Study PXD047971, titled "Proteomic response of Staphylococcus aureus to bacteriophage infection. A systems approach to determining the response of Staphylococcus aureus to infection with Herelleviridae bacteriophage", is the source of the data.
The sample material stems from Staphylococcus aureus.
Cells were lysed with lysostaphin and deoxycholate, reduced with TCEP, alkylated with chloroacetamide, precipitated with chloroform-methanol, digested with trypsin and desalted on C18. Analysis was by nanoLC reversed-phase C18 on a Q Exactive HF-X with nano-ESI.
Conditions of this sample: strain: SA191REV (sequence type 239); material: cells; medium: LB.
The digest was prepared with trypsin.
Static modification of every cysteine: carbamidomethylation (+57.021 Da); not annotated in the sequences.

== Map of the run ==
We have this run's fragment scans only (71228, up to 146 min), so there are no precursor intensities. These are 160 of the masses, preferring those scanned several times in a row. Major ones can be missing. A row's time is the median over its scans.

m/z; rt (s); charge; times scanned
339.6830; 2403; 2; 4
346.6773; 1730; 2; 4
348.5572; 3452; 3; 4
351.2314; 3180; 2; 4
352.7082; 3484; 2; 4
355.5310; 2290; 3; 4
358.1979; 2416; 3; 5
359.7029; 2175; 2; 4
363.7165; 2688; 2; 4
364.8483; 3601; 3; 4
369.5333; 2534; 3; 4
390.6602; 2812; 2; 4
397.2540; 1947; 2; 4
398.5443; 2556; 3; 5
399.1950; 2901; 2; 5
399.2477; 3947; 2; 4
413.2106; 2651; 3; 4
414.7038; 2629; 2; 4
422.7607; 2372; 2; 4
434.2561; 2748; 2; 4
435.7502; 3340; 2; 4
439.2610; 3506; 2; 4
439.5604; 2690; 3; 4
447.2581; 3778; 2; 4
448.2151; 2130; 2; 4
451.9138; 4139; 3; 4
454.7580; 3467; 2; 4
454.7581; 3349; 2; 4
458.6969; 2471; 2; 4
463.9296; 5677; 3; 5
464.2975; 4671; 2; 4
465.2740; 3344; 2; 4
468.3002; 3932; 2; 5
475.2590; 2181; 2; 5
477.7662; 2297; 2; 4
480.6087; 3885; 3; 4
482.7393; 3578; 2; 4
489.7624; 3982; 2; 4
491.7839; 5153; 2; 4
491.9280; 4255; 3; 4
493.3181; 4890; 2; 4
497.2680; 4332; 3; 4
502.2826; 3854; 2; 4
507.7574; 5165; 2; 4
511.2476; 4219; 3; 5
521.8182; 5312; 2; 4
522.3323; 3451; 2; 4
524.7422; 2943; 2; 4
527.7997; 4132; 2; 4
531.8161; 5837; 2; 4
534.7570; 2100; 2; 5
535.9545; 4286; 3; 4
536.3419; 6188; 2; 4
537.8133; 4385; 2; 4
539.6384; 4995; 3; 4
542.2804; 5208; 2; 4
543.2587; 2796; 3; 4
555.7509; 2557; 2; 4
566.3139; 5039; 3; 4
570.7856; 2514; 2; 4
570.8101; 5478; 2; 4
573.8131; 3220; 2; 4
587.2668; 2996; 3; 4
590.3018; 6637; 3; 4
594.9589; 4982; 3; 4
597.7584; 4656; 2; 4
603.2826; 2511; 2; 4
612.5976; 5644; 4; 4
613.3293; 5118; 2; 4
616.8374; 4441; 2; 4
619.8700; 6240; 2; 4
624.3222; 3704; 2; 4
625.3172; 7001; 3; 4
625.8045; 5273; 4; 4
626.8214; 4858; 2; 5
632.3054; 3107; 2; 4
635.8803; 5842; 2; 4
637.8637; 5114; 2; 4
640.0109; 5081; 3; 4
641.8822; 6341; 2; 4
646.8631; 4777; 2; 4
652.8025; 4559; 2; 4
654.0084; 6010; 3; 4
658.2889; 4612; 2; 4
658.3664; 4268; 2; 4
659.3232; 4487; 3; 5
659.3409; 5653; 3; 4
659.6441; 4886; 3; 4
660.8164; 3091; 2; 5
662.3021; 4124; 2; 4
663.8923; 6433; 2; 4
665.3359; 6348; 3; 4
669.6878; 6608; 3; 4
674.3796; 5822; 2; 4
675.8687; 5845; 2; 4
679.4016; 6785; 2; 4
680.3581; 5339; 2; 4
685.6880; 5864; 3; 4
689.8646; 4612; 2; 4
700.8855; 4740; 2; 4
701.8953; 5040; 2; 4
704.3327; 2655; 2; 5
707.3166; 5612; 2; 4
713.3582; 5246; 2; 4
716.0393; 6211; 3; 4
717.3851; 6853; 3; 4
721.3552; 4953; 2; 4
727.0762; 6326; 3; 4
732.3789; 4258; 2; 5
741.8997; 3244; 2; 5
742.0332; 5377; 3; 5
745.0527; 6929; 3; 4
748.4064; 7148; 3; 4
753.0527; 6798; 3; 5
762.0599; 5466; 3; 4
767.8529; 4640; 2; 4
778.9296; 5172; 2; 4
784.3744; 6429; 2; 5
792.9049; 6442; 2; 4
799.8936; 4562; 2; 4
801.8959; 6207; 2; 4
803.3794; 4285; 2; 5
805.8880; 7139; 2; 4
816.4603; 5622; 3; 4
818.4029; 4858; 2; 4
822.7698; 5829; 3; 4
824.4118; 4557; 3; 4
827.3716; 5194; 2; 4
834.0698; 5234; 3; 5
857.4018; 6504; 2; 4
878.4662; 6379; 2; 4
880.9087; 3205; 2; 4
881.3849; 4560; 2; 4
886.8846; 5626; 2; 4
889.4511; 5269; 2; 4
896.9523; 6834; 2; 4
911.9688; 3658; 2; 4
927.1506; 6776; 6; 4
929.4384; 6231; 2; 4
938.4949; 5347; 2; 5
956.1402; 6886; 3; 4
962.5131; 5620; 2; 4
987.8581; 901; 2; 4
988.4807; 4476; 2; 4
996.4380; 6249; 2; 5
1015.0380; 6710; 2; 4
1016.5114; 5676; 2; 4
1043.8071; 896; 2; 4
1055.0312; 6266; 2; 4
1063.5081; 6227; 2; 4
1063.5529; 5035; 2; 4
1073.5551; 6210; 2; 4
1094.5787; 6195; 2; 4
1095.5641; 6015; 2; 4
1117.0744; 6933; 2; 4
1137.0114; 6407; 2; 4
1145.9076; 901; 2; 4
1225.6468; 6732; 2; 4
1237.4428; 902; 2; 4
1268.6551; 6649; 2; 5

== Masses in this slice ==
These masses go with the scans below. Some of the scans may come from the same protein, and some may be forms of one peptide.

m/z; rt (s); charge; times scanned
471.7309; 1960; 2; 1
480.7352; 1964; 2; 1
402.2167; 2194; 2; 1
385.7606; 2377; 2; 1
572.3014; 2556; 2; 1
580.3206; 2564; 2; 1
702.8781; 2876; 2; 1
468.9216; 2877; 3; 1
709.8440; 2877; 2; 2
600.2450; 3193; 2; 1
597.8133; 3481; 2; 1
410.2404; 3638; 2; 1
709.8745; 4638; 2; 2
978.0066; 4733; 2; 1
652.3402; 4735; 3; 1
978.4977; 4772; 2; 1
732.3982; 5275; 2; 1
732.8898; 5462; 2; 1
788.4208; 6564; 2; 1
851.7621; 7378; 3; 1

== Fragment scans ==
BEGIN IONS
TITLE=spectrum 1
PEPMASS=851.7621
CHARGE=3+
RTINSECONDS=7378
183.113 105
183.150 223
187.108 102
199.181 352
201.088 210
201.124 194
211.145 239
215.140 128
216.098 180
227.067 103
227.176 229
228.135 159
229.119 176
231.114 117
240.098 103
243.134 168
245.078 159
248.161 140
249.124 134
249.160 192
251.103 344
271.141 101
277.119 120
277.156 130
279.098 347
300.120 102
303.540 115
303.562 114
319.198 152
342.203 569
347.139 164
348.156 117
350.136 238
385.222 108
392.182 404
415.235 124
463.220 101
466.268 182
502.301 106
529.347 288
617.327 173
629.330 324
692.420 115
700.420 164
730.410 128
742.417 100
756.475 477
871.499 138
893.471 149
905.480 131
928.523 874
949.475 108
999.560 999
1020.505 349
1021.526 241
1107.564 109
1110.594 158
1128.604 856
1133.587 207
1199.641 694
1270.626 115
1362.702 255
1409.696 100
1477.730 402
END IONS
What each peak is: y2 248.161; y3 319.198; y4 466.268; y5 629.330; y6 742.417; y7 905.480; y8 1020.505; y9 1133.587; b2 201.124; b2-H2O 183.113
Candidate peptides:
1) ISAGMPIYTEENLIDYIYFATK picked at isotope +1, probability 90%
Source protein: HTH cro/C1-type domain-containing protein (A0A1R3UE12)

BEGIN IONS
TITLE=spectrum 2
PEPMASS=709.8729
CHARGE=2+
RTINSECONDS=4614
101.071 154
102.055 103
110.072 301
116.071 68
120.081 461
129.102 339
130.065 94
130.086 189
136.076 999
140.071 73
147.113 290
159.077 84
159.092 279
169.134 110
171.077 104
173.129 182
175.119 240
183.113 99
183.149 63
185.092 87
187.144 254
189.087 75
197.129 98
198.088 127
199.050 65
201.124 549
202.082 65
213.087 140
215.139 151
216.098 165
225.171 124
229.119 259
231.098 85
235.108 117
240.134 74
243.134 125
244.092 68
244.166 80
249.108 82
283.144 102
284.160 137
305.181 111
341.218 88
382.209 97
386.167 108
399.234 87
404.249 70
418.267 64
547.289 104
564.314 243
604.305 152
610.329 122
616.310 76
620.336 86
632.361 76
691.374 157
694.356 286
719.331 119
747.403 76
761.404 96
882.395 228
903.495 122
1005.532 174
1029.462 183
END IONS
What each peak is: y1 147.113; y3 305.181; y4 404.249; y6 632.361; y7 761.404; b2 231.098; y1-H2O 129.102; y1-NH3 130.086; y2-NH3 201.124; b2-H2O 213.087; a1 102.055
Candidate peptides:
1) ETLSNIEVEVSAK, probability 99%
Source protein: Large ribosomal subunit protein bL9 (rplI, P66317)
Looks chimeric with: DLYFYDNESVR, 2+, precursor 710.82. Ions: y1 175.119; b2 229.119; y5 604.305; y6 719.331; y7 882.395; y8 1029.462

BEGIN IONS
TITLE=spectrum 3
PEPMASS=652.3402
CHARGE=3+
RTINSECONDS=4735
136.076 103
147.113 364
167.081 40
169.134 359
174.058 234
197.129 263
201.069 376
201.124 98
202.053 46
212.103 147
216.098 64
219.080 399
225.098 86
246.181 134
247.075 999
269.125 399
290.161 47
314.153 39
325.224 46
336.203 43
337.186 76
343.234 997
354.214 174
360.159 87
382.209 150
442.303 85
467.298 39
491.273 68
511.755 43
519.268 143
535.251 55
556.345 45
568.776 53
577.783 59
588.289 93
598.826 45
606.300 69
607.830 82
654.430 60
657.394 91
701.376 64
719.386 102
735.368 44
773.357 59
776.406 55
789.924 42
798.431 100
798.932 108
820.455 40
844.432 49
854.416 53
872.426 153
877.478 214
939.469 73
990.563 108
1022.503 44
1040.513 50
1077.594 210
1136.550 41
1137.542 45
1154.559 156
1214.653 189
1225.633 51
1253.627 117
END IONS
What each peak is: y1 147.113; y2 246.181; y3 343.234; y4 442.303; y5 556.345; y6 657.394; y7 820.455; y8 877.478; y9 990.563; y10 1077.594; y11 1214.653; y11++ 607.830; y15++ 798.431; b2 247.075; b3 360.159; y3-H2O 325.224; y11-H2O++ 598.826; y15-NH3++ 789.924; a2 219.080; VP-CO internal 169.134; VP internal 197.129; SL internal 201.124; PN internal 212.103; TN internal 216.098; HS internal 225.098; PNG internal 269.125; LPNG internal 382.209; PNGIH internal 519.268; PNGIHS internal 606.300; immonium Y 136.076; y15++ isotope 798.932
Candidate peptides:
1) MDLPNGIHSLGYTNVPVK, probability 99%
Source protein: Large ribosomal subunit protein bL9 (rplI, P66317)

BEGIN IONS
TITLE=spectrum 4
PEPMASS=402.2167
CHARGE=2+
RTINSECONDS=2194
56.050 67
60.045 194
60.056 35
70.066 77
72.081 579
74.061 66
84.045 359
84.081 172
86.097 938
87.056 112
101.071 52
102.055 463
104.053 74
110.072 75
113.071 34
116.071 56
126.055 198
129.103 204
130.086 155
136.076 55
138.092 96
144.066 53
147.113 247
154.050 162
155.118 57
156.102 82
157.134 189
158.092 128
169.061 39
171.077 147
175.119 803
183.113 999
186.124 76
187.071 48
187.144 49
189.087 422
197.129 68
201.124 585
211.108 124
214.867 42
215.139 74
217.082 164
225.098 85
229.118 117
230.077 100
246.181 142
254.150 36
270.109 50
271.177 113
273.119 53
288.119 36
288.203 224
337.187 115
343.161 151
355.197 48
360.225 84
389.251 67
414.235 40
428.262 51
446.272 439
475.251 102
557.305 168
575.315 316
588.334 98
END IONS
What each peak is: y1 175.119; y2 288.203; y3 389.251; y4 446.272; y5 575.315; b2 229.118; y1-NH3 158.092; y2-NH3 271.177; y4-H2O 428.262; y5-H2O 557.305; b2-H2O 211.108; a1 102.055; a2 201.124; EG-H2O internal 169.061; EG internal 187.071; TI-CO internal 187.144; TI-H2O internal 197.129; TI internal 215.139; EGT-H2O internal 270.109; EGT internal 288.119; immonium V 72.081; immonium T 74.061; immonium E-H2O 84.045; immonium L/I 86.097
Candidate peptides:
1) EVEGTIR, probability 95%
Source protein: Large ribosomal subunit protein bL9 (rplI, P66317)

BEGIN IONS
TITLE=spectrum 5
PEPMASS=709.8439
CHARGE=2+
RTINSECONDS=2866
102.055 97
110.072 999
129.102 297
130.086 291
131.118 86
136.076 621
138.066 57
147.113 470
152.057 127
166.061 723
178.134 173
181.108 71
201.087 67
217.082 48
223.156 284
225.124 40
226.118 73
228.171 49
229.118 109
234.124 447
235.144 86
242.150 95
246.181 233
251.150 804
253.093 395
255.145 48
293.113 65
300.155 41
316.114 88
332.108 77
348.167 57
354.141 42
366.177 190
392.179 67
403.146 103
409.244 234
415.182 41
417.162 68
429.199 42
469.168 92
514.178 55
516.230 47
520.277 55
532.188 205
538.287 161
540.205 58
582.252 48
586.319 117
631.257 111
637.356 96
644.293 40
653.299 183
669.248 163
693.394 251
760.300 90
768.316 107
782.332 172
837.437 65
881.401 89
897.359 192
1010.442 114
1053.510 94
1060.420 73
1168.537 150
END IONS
What each peak is: no ion series assigned
Candidate peptides: unassigned

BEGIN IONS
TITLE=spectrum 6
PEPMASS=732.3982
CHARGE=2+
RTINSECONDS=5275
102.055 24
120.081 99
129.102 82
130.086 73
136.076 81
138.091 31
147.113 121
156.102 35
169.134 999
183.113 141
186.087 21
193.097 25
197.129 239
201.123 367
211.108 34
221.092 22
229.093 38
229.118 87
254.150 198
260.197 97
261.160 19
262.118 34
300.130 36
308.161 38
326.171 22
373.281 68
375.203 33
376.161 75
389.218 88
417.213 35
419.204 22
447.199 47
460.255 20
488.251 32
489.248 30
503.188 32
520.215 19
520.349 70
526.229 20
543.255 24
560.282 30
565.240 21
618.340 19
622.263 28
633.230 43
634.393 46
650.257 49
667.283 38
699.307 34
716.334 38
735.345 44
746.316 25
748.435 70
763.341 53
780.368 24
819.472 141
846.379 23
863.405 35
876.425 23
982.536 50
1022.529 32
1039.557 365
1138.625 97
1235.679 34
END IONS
What each peak is: y1 147.113; y2 260.197; y3 373.281; y4 520.349; y5 634.393; y6 748.435; y7 819.472; y8 982.536; y9 1039.557; y10 1138.625; y11 1235.679; y11++ 618.340; b2 229.118; b3 326.171; y1-H2O 129.102; y1-NH3 130.086; y9-NH3 1022.529; b2-H2O 211.108; b3-H2O 308.161; a1 102.055; a2 201.123; VP-CO internal 169.134; AN internal 186.087; GY-CO internal 193.097; VP internal 197.129; GY internal 221.092; NN internal 229.093; PVG internal 254.150; FL internal 261.160; NF internal 262.118; ANN internal 300.130; NFL internal 375.203; NNF internal 376.161; PVGY internal 417.213; ANNF internal 447.199; PVGYA internal 488.251; NNFL internal 489.248; immonium F 120.081; immonium Y 136.076
Candidate peptides:
1) EVPVGYANNFLLK, probability 99%
Source protein: Large ribosomal subunit protein bL9 (rplI, P66317)

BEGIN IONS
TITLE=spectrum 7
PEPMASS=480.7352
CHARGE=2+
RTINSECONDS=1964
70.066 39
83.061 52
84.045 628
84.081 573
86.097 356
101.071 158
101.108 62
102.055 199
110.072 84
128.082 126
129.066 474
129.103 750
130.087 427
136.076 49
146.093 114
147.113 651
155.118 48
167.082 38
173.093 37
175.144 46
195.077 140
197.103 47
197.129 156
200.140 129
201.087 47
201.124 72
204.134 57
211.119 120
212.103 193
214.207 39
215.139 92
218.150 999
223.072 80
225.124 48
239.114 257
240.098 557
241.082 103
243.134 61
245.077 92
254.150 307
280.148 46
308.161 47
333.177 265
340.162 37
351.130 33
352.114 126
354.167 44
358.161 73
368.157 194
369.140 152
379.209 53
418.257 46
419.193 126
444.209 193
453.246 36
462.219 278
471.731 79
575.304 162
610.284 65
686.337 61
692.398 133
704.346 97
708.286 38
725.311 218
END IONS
What each peak is: y1 147.113; y2 218.150; y3 333.177; y4 462.219; y5 575.304; y6 704.346; y1-H2O 129.103; y1-NH3 130.087; y2-H2O 200.140; y2-NH3 201.124; y4-H2O 444.209; y6-H2O 686.337; b2-H2O 239.114; b2-NH3 240.098; b3-H2O 368.157; b3-NH3 369.140; b5-H2O 610.284; b6-H2O 725.311; a1 101.071; precursor-H2O++ 471.731; EI-CO internal 215.139; EI-H2O internal 225.124; EI internal 243.134; ED internal 245.077; IED internal 358.161; immonium E-H2O 84.045; immonium K-NH3 84.081; immonium L/I 86.097; immonium K 101.108; immonium E 102.055
Candidate peptides:
1) QQEIEDAK, probability 99%
Source protein: Large ribosomal subunit protein bL9 (rplI, P66317)

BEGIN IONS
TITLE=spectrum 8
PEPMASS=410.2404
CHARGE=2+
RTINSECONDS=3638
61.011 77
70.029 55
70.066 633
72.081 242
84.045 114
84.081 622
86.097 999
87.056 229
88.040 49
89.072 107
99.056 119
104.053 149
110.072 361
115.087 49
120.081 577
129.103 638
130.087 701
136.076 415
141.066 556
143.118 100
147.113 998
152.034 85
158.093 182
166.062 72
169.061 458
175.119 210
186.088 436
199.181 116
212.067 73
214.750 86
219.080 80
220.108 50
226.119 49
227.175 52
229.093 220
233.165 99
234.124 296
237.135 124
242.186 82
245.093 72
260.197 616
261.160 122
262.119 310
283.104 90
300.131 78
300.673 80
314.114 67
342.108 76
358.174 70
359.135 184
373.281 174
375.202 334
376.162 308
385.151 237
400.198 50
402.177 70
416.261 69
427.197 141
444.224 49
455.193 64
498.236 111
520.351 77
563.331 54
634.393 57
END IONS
Against scan 6, the neutral mass is about 644.32 Da lighter. Shared peaks include that scan's y1, y2, y3, y4 and y5.
What each peak is: y1 147.113; y2 260.197; y3 373.281; y4 520.351; y5 634.393; b2 186.088; b3 300.131; y1-H2O 129.103; y1-NH3 130.087; y2-H2O 242.186; b2-NH3 169.061; b3-NH3 283.104; a2 158.093; NFL internal 375.202; NNF internal 376.162; immonium K-NH3 84.081; immonium L/I 86.097; immonium N 87.056; immonium F 120.081
Candidate peptides:
1) ANNFLLK, probability 98%
Source protein: Large ribosomal subunit protein bL9 (rplI, P66317)

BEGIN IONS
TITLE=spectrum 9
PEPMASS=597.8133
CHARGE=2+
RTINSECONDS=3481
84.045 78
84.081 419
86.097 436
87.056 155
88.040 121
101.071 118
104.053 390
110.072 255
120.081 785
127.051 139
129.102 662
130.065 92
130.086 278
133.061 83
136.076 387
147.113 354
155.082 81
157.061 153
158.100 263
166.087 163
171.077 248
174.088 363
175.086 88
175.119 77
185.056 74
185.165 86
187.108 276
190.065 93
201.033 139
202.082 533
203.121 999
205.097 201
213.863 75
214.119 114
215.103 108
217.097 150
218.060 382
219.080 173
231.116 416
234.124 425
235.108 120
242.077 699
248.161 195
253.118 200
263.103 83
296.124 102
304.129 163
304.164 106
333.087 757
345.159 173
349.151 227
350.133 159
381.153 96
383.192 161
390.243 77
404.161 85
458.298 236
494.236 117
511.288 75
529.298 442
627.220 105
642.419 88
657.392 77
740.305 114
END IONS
What each peak is: y1 147.113; y5 529.298; y6 657.392; y1-H2O 129.102; y1-NH3 130.086; y5-H2O 511.288; a1 87.056; a2 234.124; PGLD internal 383.192; immonium E-H2O 84.045; immonium K-NH3 84.081; immonium L/I 86.097; immonium D 88.040; immonium F 120.081
Candidate peptides:
1) NFFEKPGLDK, probability 90%
Source protein: Uracil permease (G0Y35_08860, A0A6G4JJC2)

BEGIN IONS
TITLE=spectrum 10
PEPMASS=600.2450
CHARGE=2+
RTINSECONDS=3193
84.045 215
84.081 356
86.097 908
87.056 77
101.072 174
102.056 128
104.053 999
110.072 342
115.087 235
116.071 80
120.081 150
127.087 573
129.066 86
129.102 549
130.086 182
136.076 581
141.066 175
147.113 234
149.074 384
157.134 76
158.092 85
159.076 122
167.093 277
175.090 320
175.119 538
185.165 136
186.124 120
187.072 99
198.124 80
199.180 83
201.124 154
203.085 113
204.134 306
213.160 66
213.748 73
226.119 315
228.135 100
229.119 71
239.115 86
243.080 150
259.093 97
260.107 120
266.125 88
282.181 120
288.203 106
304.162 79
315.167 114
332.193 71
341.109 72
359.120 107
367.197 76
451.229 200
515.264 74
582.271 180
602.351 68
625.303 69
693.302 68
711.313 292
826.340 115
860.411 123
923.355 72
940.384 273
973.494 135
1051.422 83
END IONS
What each peak is: y1 175.119; y2 304.162; y3 451.229; y4 582.271; y5 711.313; y6 826.340; y7 940.384; b2 260.107; y1-NH3 158.092; y5-H2O 693.302; y7-NH3 923.355; y8-NH3 1051.422; b2-NH3 243.080; NDE-H2O internal 341.109; NDE internal 359.120; immonium E-H2O 84.045; immonium N 87.056; immonium Q 101.072; immonium E 102.056; immonium M 104.053; immonium F 120.081
Candidate peptides:
1) MQNDEMFER, probability 99%
Source protein: Uracil permease (G0Y35_08860, A0A6G4JJC2)

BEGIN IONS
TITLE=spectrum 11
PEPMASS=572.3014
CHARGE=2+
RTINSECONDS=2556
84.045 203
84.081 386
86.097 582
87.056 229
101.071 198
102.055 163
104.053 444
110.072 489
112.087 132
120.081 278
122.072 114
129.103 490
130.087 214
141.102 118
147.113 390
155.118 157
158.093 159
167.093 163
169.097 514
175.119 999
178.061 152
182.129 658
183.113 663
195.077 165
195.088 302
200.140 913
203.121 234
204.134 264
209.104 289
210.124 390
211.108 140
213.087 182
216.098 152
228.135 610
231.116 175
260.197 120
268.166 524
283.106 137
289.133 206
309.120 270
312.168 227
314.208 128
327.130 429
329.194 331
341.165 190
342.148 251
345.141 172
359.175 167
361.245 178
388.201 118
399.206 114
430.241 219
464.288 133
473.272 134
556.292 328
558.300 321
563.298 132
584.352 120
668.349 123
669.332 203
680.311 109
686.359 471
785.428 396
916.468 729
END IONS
What each peak is: y1 175.119; y3 329.194; y4 430.241; y5 558.300; y6 686.359; y7 785.428; y8 916.468; b2 228.135; b3 359.175; y1-NH3 158.093; y3-NH3 312.168; y6-H2O 668.349; y6-NH3 669.332; b2-H2O 210.124; b2-NH3 211.108; b3-H2O 341.165; b3-NH3 342.148; a1 101.071; a2 200.140; precursor-H2O++ 563.298; VM-CO internal 203.121; VM internal 231.116; immonium Q-NH3 84.045; immonium M 104.053; immonium R-NH3 112.087
Candidate peptides:
1) QVMVQQTPGR, probability 99%
Source protein: Formate/nitrite transporter (fnt, A0A090N246)

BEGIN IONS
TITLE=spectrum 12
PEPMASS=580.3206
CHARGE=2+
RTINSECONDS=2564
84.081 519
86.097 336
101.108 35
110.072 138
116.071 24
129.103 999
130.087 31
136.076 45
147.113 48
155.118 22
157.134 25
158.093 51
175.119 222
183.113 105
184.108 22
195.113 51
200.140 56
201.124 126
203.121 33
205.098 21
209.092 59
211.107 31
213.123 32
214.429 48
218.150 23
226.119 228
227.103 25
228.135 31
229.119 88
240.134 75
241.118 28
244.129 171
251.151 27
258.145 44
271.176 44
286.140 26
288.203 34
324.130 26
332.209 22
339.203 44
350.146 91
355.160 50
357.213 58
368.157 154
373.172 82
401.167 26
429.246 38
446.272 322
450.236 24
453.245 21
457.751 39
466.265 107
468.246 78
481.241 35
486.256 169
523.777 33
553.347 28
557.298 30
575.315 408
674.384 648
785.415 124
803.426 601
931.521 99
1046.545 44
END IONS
Against scan 4, this peptide measures about 356.21 Da heavier. Recurring here: that scan's y1, y2, y4 and y5.
What each peak is: y1 175.119; y2 288.203; y4 446.272; y5 575.315; y6 674.384; y7 803.426; y8 931.521; y8++ 466.265; y9 1046.545; y9++ 523.777; b2 229.119; b3 357.213; b4 486.256; y1-NH3 158.093; y2-NH3 271.176; y4-NH3 429.246; y7-H2O 785.415; y8-NH3++ 457.751; b2-H2O 211.107; b3-H2O 339.203; b4-H2O 468.246; a2 201.124; KE-H2O internal 240.134; DK internal 244.129; KE internal 258.145; VEG internal 286.140; DKE-H2O internal 355.160; DKE internal 373.172; immonium K-NH3 84.081; immonium L/I 86.097; immonium K 101.108
Candidate peptides:
1) LDKEVEGTIR, probability 99%
Source protein: Large ribosomal subunit protein bL9 (rplI, P66317)

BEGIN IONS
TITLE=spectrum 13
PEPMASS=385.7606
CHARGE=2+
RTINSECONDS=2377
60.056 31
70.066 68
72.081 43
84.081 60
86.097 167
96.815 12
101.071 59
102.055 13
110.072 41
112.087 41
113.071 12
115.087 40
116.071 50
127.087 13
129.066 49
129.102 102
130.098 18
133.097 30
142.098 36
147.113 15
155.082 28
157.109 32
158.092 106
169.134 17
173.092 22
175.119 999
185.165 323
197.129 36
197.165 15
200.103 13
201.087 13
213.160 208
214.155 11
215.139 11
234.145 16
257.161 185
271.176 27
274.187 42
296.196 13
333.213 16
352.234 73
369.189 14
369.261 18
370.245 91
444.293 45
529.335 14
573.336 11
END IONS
What each peak is: y1 147.113; y2 234.145; y3 333.213; y5 529.335; y1-H2O 129.102; immonium P 70.066; immonium V 72.081; immonium K-NH3 84.081; immonium L/I 86.097
Candidate peptides:
1) KIPVVSK, probability 90%
Source protein: HTH cro/C1-type domain-containing protein (A0A1R3UE12)

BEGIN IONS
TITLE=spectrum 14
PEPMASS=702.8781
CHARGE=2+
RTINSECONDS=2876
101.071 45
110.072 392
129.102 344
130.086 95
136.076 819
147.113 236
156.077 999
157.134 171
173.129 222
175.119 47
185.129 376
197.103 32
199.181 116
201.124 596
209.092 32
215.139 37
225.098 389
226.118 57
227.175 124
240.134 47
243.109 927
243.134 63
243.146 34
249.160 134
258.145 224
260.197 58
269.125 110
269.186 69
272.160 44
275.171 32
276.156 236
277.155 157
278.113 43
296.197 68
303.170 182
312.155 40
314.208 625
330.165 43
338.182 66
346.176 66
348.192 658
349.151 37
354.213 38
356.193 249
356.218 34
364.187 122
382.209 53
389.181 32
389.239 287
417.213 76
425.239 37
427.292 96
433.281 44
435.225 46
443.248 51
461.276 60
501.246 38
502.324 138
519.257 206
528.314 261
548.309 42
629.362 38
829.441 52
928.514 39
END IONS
What each peak is: y1 147.113; y2 260.197; y5 528.314; y6 629.362; y8 829.441; y9 928.514; b2 243.146; y1-H2O 129.102; y1-NH3 130.086; b2-NH3 226.118; b3-NH3 389.181; immonium Y 136.076
Candidate peptides:
1) KNYAVEATPGNLK, probability 99%
Source protein: Large ribosomal subunit protein bL9 (rplI, P66317)

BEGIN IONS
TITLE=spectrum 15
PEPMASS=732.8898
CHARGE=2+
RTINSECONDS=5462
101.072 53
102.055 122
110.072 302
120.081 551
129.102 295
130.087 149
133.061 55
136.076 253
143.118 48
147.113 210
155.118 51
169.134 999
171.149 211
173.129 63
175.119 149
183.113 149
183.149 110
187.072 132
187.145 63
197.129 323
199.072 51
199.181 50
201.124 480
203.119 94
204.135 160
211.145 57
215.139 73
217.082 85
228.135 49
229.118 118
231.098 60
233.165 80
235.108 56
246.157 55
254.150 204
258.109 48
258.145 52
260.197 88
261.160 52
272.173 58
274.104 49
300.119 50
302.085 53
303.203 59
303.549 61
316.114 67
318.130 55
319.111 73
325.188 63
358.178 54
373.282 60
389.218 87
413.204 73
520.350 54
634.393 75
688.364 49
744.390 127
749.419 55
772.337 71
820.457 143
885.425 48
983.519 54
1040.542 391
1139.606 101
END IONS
Compared with scan 6, this peptide measures about 0.98 Da heavier. Shared peaks include that scan's b2, y1, y2, y3, y4 and y5. Shifted by that mass: that scan's y6 to 749.419, y7 to 820.457, y8 to 983.519, y9 to 1040.542, y10 to 1139.606.
What each peak is: y1 147.113; y2 260.197; y3 373.282; y4 520.350; y5 634.393; y6 749.419; y7 820.457; y8 983.519; y9 1040.542; y10 1139.606; b2 229.118; y1-H2O 129.102; y1-NH3 130.087; a1 102.055; a2 201.124; PVG internal 254.150; immonium F 120.081; immonium Y 136.076
Candidate peptides:
1) EVPVGYAN(deam)NFLLK, probability 90%
2) EVPVGYANN(deam)FLLK, probability 5%
Source protein: Large ribosomal subunit protein bL9 (rplI, P66317)

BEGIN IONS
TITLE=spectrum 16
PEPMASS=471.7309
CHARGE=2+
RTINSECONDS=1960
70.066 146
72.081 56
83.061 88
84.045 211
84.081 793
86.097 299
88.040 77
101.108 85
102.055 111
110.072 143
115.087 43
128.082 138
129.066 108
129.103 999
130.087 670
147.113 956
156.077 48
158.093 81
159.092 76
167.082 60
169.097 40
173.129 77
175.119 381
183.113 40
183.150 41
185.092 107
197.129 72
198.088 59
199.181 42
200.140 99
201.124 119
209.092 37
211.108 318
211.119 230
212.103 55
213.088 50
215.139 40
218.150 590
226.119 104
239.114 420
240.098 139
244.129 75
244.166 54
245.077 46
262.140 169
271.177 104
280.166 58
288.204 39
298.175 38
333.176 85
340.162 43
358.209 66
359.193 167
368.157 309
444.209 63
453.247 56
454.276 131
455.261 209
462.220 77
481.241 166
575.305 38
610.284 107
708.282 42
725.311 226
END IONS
Against scan 7, this peptide measures about 18.01 Da lighter. Recurring here: scan 7's y1, y2, y3, y4 and y5.
What each peak is: y1 147.113; y2 218.150; y3 333.176; y4 462.220; y5 575.305; b3 368.157; b4 481.241; b5 610.284; b6 725.311; y1-H2O 129.103; y1-NH3 130.087; y2-H2O 200.140; y2-NH3 201.124; y4-H2O 444.209; b2-H2O 239.114; b2-NH3 240.098; b6-NH3 708.282; a3 340.162; a4 453.247; ED internal 245.077; immonium E-H2O 84.045; immonium K-NH3 84.081; immonium L/I 86.097; immonium D 88.040; immonium K 101.108; immonium E 102.055
Candidate peptides:
1) QQE(-h2o)IEDAK, probability 90%
Source protein: Large ribosomal subunit protein bL9 (rplI, P66317)

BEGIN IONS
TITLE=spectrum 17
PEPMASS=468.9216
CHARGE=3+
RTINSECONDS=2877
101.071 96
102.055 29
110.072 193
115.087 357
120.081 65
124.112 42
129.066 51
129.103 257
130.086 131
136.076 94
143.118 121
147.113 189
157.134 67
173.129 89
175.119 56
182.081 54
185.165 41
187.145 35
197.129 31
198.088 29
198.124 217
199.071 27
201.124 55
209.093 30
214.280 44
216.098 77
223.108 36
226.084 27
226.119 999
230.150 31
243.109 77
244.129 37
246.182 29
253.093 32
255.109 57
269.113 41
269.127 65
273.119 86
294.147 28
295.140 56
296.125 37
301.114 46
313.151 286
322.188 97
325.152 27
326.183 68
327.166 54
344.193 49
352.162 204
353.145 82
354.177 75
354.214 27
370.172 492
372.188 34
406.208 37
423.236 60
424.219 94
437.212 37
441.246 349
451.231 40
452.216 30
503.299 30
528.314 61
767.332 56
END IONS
What each peak is: y1 147.113; y5 528.314; b3 406.208; y1-H2O 129.103; y1-NH3 130.086; b2-NH3 226.119; ATPG internal 327.166; TPGN internal 370.172; immonium E 102.055; immonium Y 136.076
Candidate peptides:
1) KNYAVEATPGNLK, probability 90%
Source protein: Large ribosomal subunit protein bL9 (rplI, P66317)

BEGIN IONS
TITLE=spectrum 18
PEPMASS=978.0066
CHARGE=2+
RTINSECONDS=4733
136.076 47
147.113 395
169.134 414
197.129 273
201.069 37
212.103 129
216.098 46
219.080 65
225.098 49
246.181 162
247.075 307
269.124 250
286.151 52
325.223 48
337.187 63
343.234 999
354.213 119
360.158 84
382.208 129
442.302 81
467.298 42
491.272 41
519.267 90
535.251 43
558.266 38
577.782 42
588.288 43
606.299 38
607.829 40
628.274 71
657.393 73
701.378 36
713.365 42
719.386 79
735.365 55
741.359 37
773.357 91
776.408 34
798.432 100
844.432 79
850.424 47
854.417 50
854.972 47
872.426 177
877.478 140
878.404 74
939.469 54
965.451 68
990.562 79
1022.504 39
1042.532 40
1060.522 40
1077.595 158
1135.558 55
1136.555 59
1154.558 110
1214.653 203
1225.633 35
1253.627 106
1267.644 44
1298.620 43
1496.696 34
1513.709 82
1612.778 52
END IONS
Same neutral mass as scan 3, in a different charge state and at about the same time. Recurring here: that scan's y4, y6, y8, y9, y10, y11, y11++ and y15++.
What each peak is: y1 147.113; y2 246.181; y3 343.234; y4 442.302; y6 657.393; y8 877.478; y9 990.562; y10 1077.595; y11 1214.653; y11++ 607.829; y15++ 798.432; y16++ 854.972; b2 247.075; b3 360.158; b6 628.274; b7 741.359; b9 965.451; b11 1135.558; b12 1298.620; b14 1513.709; b15 1612.778; y3-H2O 325.223; b10-H2O 1060.522; b14-NH3 1496.696; a2 219.080; a7 713.365; VP-CO internal 169.134; VP internal 197.129; PN internal 212.103; TN internal 216.098; HS internal 225.098; PNG internal 269.124; LPNG internal 382.208; PNGIH internal 519.267; PNGIHS internal 606.299; immonium Y 136.076; b11 isotope 1136.555
Candidate peptides:
1) MDLPNGIHSLGYTNVPVK, probability 99%
Source protein: Large ribosomal subunit protein bL9 (rplI, P66317)

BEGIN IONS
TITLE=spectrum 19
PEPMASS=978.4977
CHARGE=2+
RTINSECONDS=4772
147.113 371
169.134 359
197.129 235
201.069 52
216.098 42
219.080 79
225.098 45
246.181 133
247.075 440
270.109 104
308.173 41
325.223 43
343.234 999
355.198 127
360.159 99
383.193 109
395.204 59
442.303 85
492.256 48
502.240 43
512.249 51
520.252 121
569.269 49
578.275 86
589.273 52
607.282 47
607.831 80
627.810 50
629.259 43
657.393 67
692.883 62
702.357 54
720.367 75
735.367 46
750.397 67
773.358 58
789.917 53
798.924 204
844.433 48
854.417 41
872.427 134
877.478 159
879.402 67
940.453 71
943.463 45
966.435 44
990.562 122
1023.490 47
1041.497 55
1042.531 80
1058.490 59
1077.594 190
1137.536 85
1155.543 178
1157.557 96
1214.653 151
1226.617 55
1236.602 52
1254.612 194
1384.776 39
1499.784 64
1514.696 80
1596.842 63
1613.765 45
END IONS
Relative to scan 3, this peptide measures about 0.98 Da heavier. The peaks in common include that scan's y3, y4, y6, y8, y9, y10, y11 and y11++. Shifted by that mass, divided by the ion's charge: scan 3's y15++ to 798.924.
What each peak is: y1 147.113; y2 246.181; y3 343.234; y4 442.303; y6 657.393; y8 877.478; y9 990.562; y10 1077.594; y11 1214.653; y11++ 607.831; y13++ 692.883; y14 1499.784; y14++ 750.397; y15 1596.842; y15++ 798.924; b2 247.075; b3 360.159; b6 629.259; b8 879.402; b9 966.435; b14 1514.696; b15 1613.765; y3-H2O 325.223; y15-H2O++ 789.917; a2 219.080; VP-CO internal 169.134; VP internal 197.129; TN internal 216.098; HS internal 225.098; PN(deam)G internal 270.109; GIH internal 308.173; LPN(deam)G internal 383.193; GIHS internal 395.204; PN(deam)GIH internal 520.252; PN(deam)GIHS internal 607.282
Candidate peptides:
1) MDLPN(deam)GIHSLGYTNVPVK, probability 99%
Source protein: Large ribosomal subunit protein bL9 (rplI, P66317)

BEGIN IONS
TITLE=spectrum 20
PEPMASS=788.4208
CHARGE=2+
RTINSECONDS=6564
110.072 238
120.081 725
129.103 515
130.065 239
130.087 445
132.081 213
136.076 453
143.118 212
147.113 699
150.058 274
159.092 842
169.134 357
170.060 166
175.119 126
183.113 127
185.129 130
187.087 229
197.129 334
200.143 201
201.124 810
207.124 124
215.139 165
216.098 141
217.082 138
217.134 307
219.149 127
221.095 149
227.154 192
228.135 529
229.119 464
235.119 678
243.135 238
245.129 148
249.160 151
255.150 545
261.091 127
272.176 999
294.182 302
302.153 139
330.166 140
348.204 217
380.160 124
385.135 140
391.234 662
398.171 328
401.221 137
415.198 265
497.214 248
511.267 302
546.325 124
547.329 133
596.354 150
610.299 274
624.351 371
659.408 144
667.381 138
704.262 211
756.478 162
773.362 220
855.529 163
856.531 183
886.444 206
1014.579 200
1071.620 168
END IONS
What each peak is: y1 147.113; y2 294.182; y3 391.234; y5 667.381; y8 1014.579; b3 415.198; y1-H2O 129.103; y1-NH3 130.087; a2 272.176; PHI internal 348.204; DFPH internal 497.214; PHIY internal 511.267; PHIYL internal 624.351; immonium H 110.072; immonium F 120.081; immonium Y 136.076; immonium W 159.092
Candidate peptides:
1) WIDFPHIYLPFK, probability 99%
Source protein: Uracil permease (G0Y35_08860, A0A6G4JJC2)

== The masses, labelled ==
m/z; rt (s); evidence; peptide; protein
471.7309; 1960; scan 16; QQE(-h2o)IEDAK; rplI
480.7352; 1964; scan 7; QQEIEDAK; rplI
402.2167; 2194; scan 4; EVEGTIR; rplI
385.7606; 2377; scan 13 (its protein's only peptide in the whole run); KIPVVSK; HTH cro/C1-type domain-containing protein (A0A1R3UE12) (rests on one peptide)
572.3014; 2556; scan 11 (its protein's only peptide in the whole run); QVMVQQTPGR; fnt (rests on one peptide)
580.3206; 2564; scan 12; LDKEVEGTIR; rplI
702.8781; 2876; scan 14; KNYAVEATPGNLK; rplI
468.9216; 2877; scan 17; KNYAVEATPGNLK; rplI
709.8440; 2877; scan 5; unassigned; -
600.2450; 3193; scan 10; MQNDEMFER; Uracil permease (A0A6G4JJC2)
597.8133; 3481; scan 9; NFFEKPGLDK; Uracil permease (A0A6G4JJC2)
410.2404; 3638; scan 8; ANNFLLK; rplI
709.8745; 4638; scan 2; ETLSNIEVEVSAK; rplI
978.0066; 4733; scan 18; MDLPNGIHSLGYTNVPVK; rplI
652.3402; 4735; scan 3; MDLPNGIHSLGYTNVPVK; rplI
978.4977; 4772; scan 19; MDLPN(deam)GIHSLGYTNVPVK; rplI
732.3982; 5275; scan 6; EVPVGYANNFLLK; rplI
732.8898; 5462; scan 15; EVPVGYAN(deam)NFLLK (site uncertain); rplI
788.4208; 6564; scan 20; WIDFPHIYLPFK; Uracil permease (A0A6G4JJC2)
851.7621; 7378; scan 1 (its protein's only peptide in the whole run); ISAGMPIYTEENLIDYIYFATK picked at isotope +1; HTH cro/C1-type domain-containing protein (A0A1R3UE12) (rests on one peptide)

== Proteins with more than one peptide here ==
- Scans 1 and 13: 2 peptides of HTH cro/C1-type domain-containing protein (A0A1R3UE12). These scans cover residues 83-111 of its 210 residues.
- Scans 2, 3, 4, 6, 7, 8, 12, 14, 15, 16, 17, 18 and 19: 8 peptides of Large ribosomal subunit protein bL9 (rplI, P66317). These scans cover residues 20-45, 59-66, 70-82 and 115-142 of its 148 residues.
- Scans 9, 10 and 20: 3 peptides of Uracil permease (G0Y35_08860, A0A6G4JJC2). These scans cover residues 1-9, 223-234 and 273-282 of its 435 residues.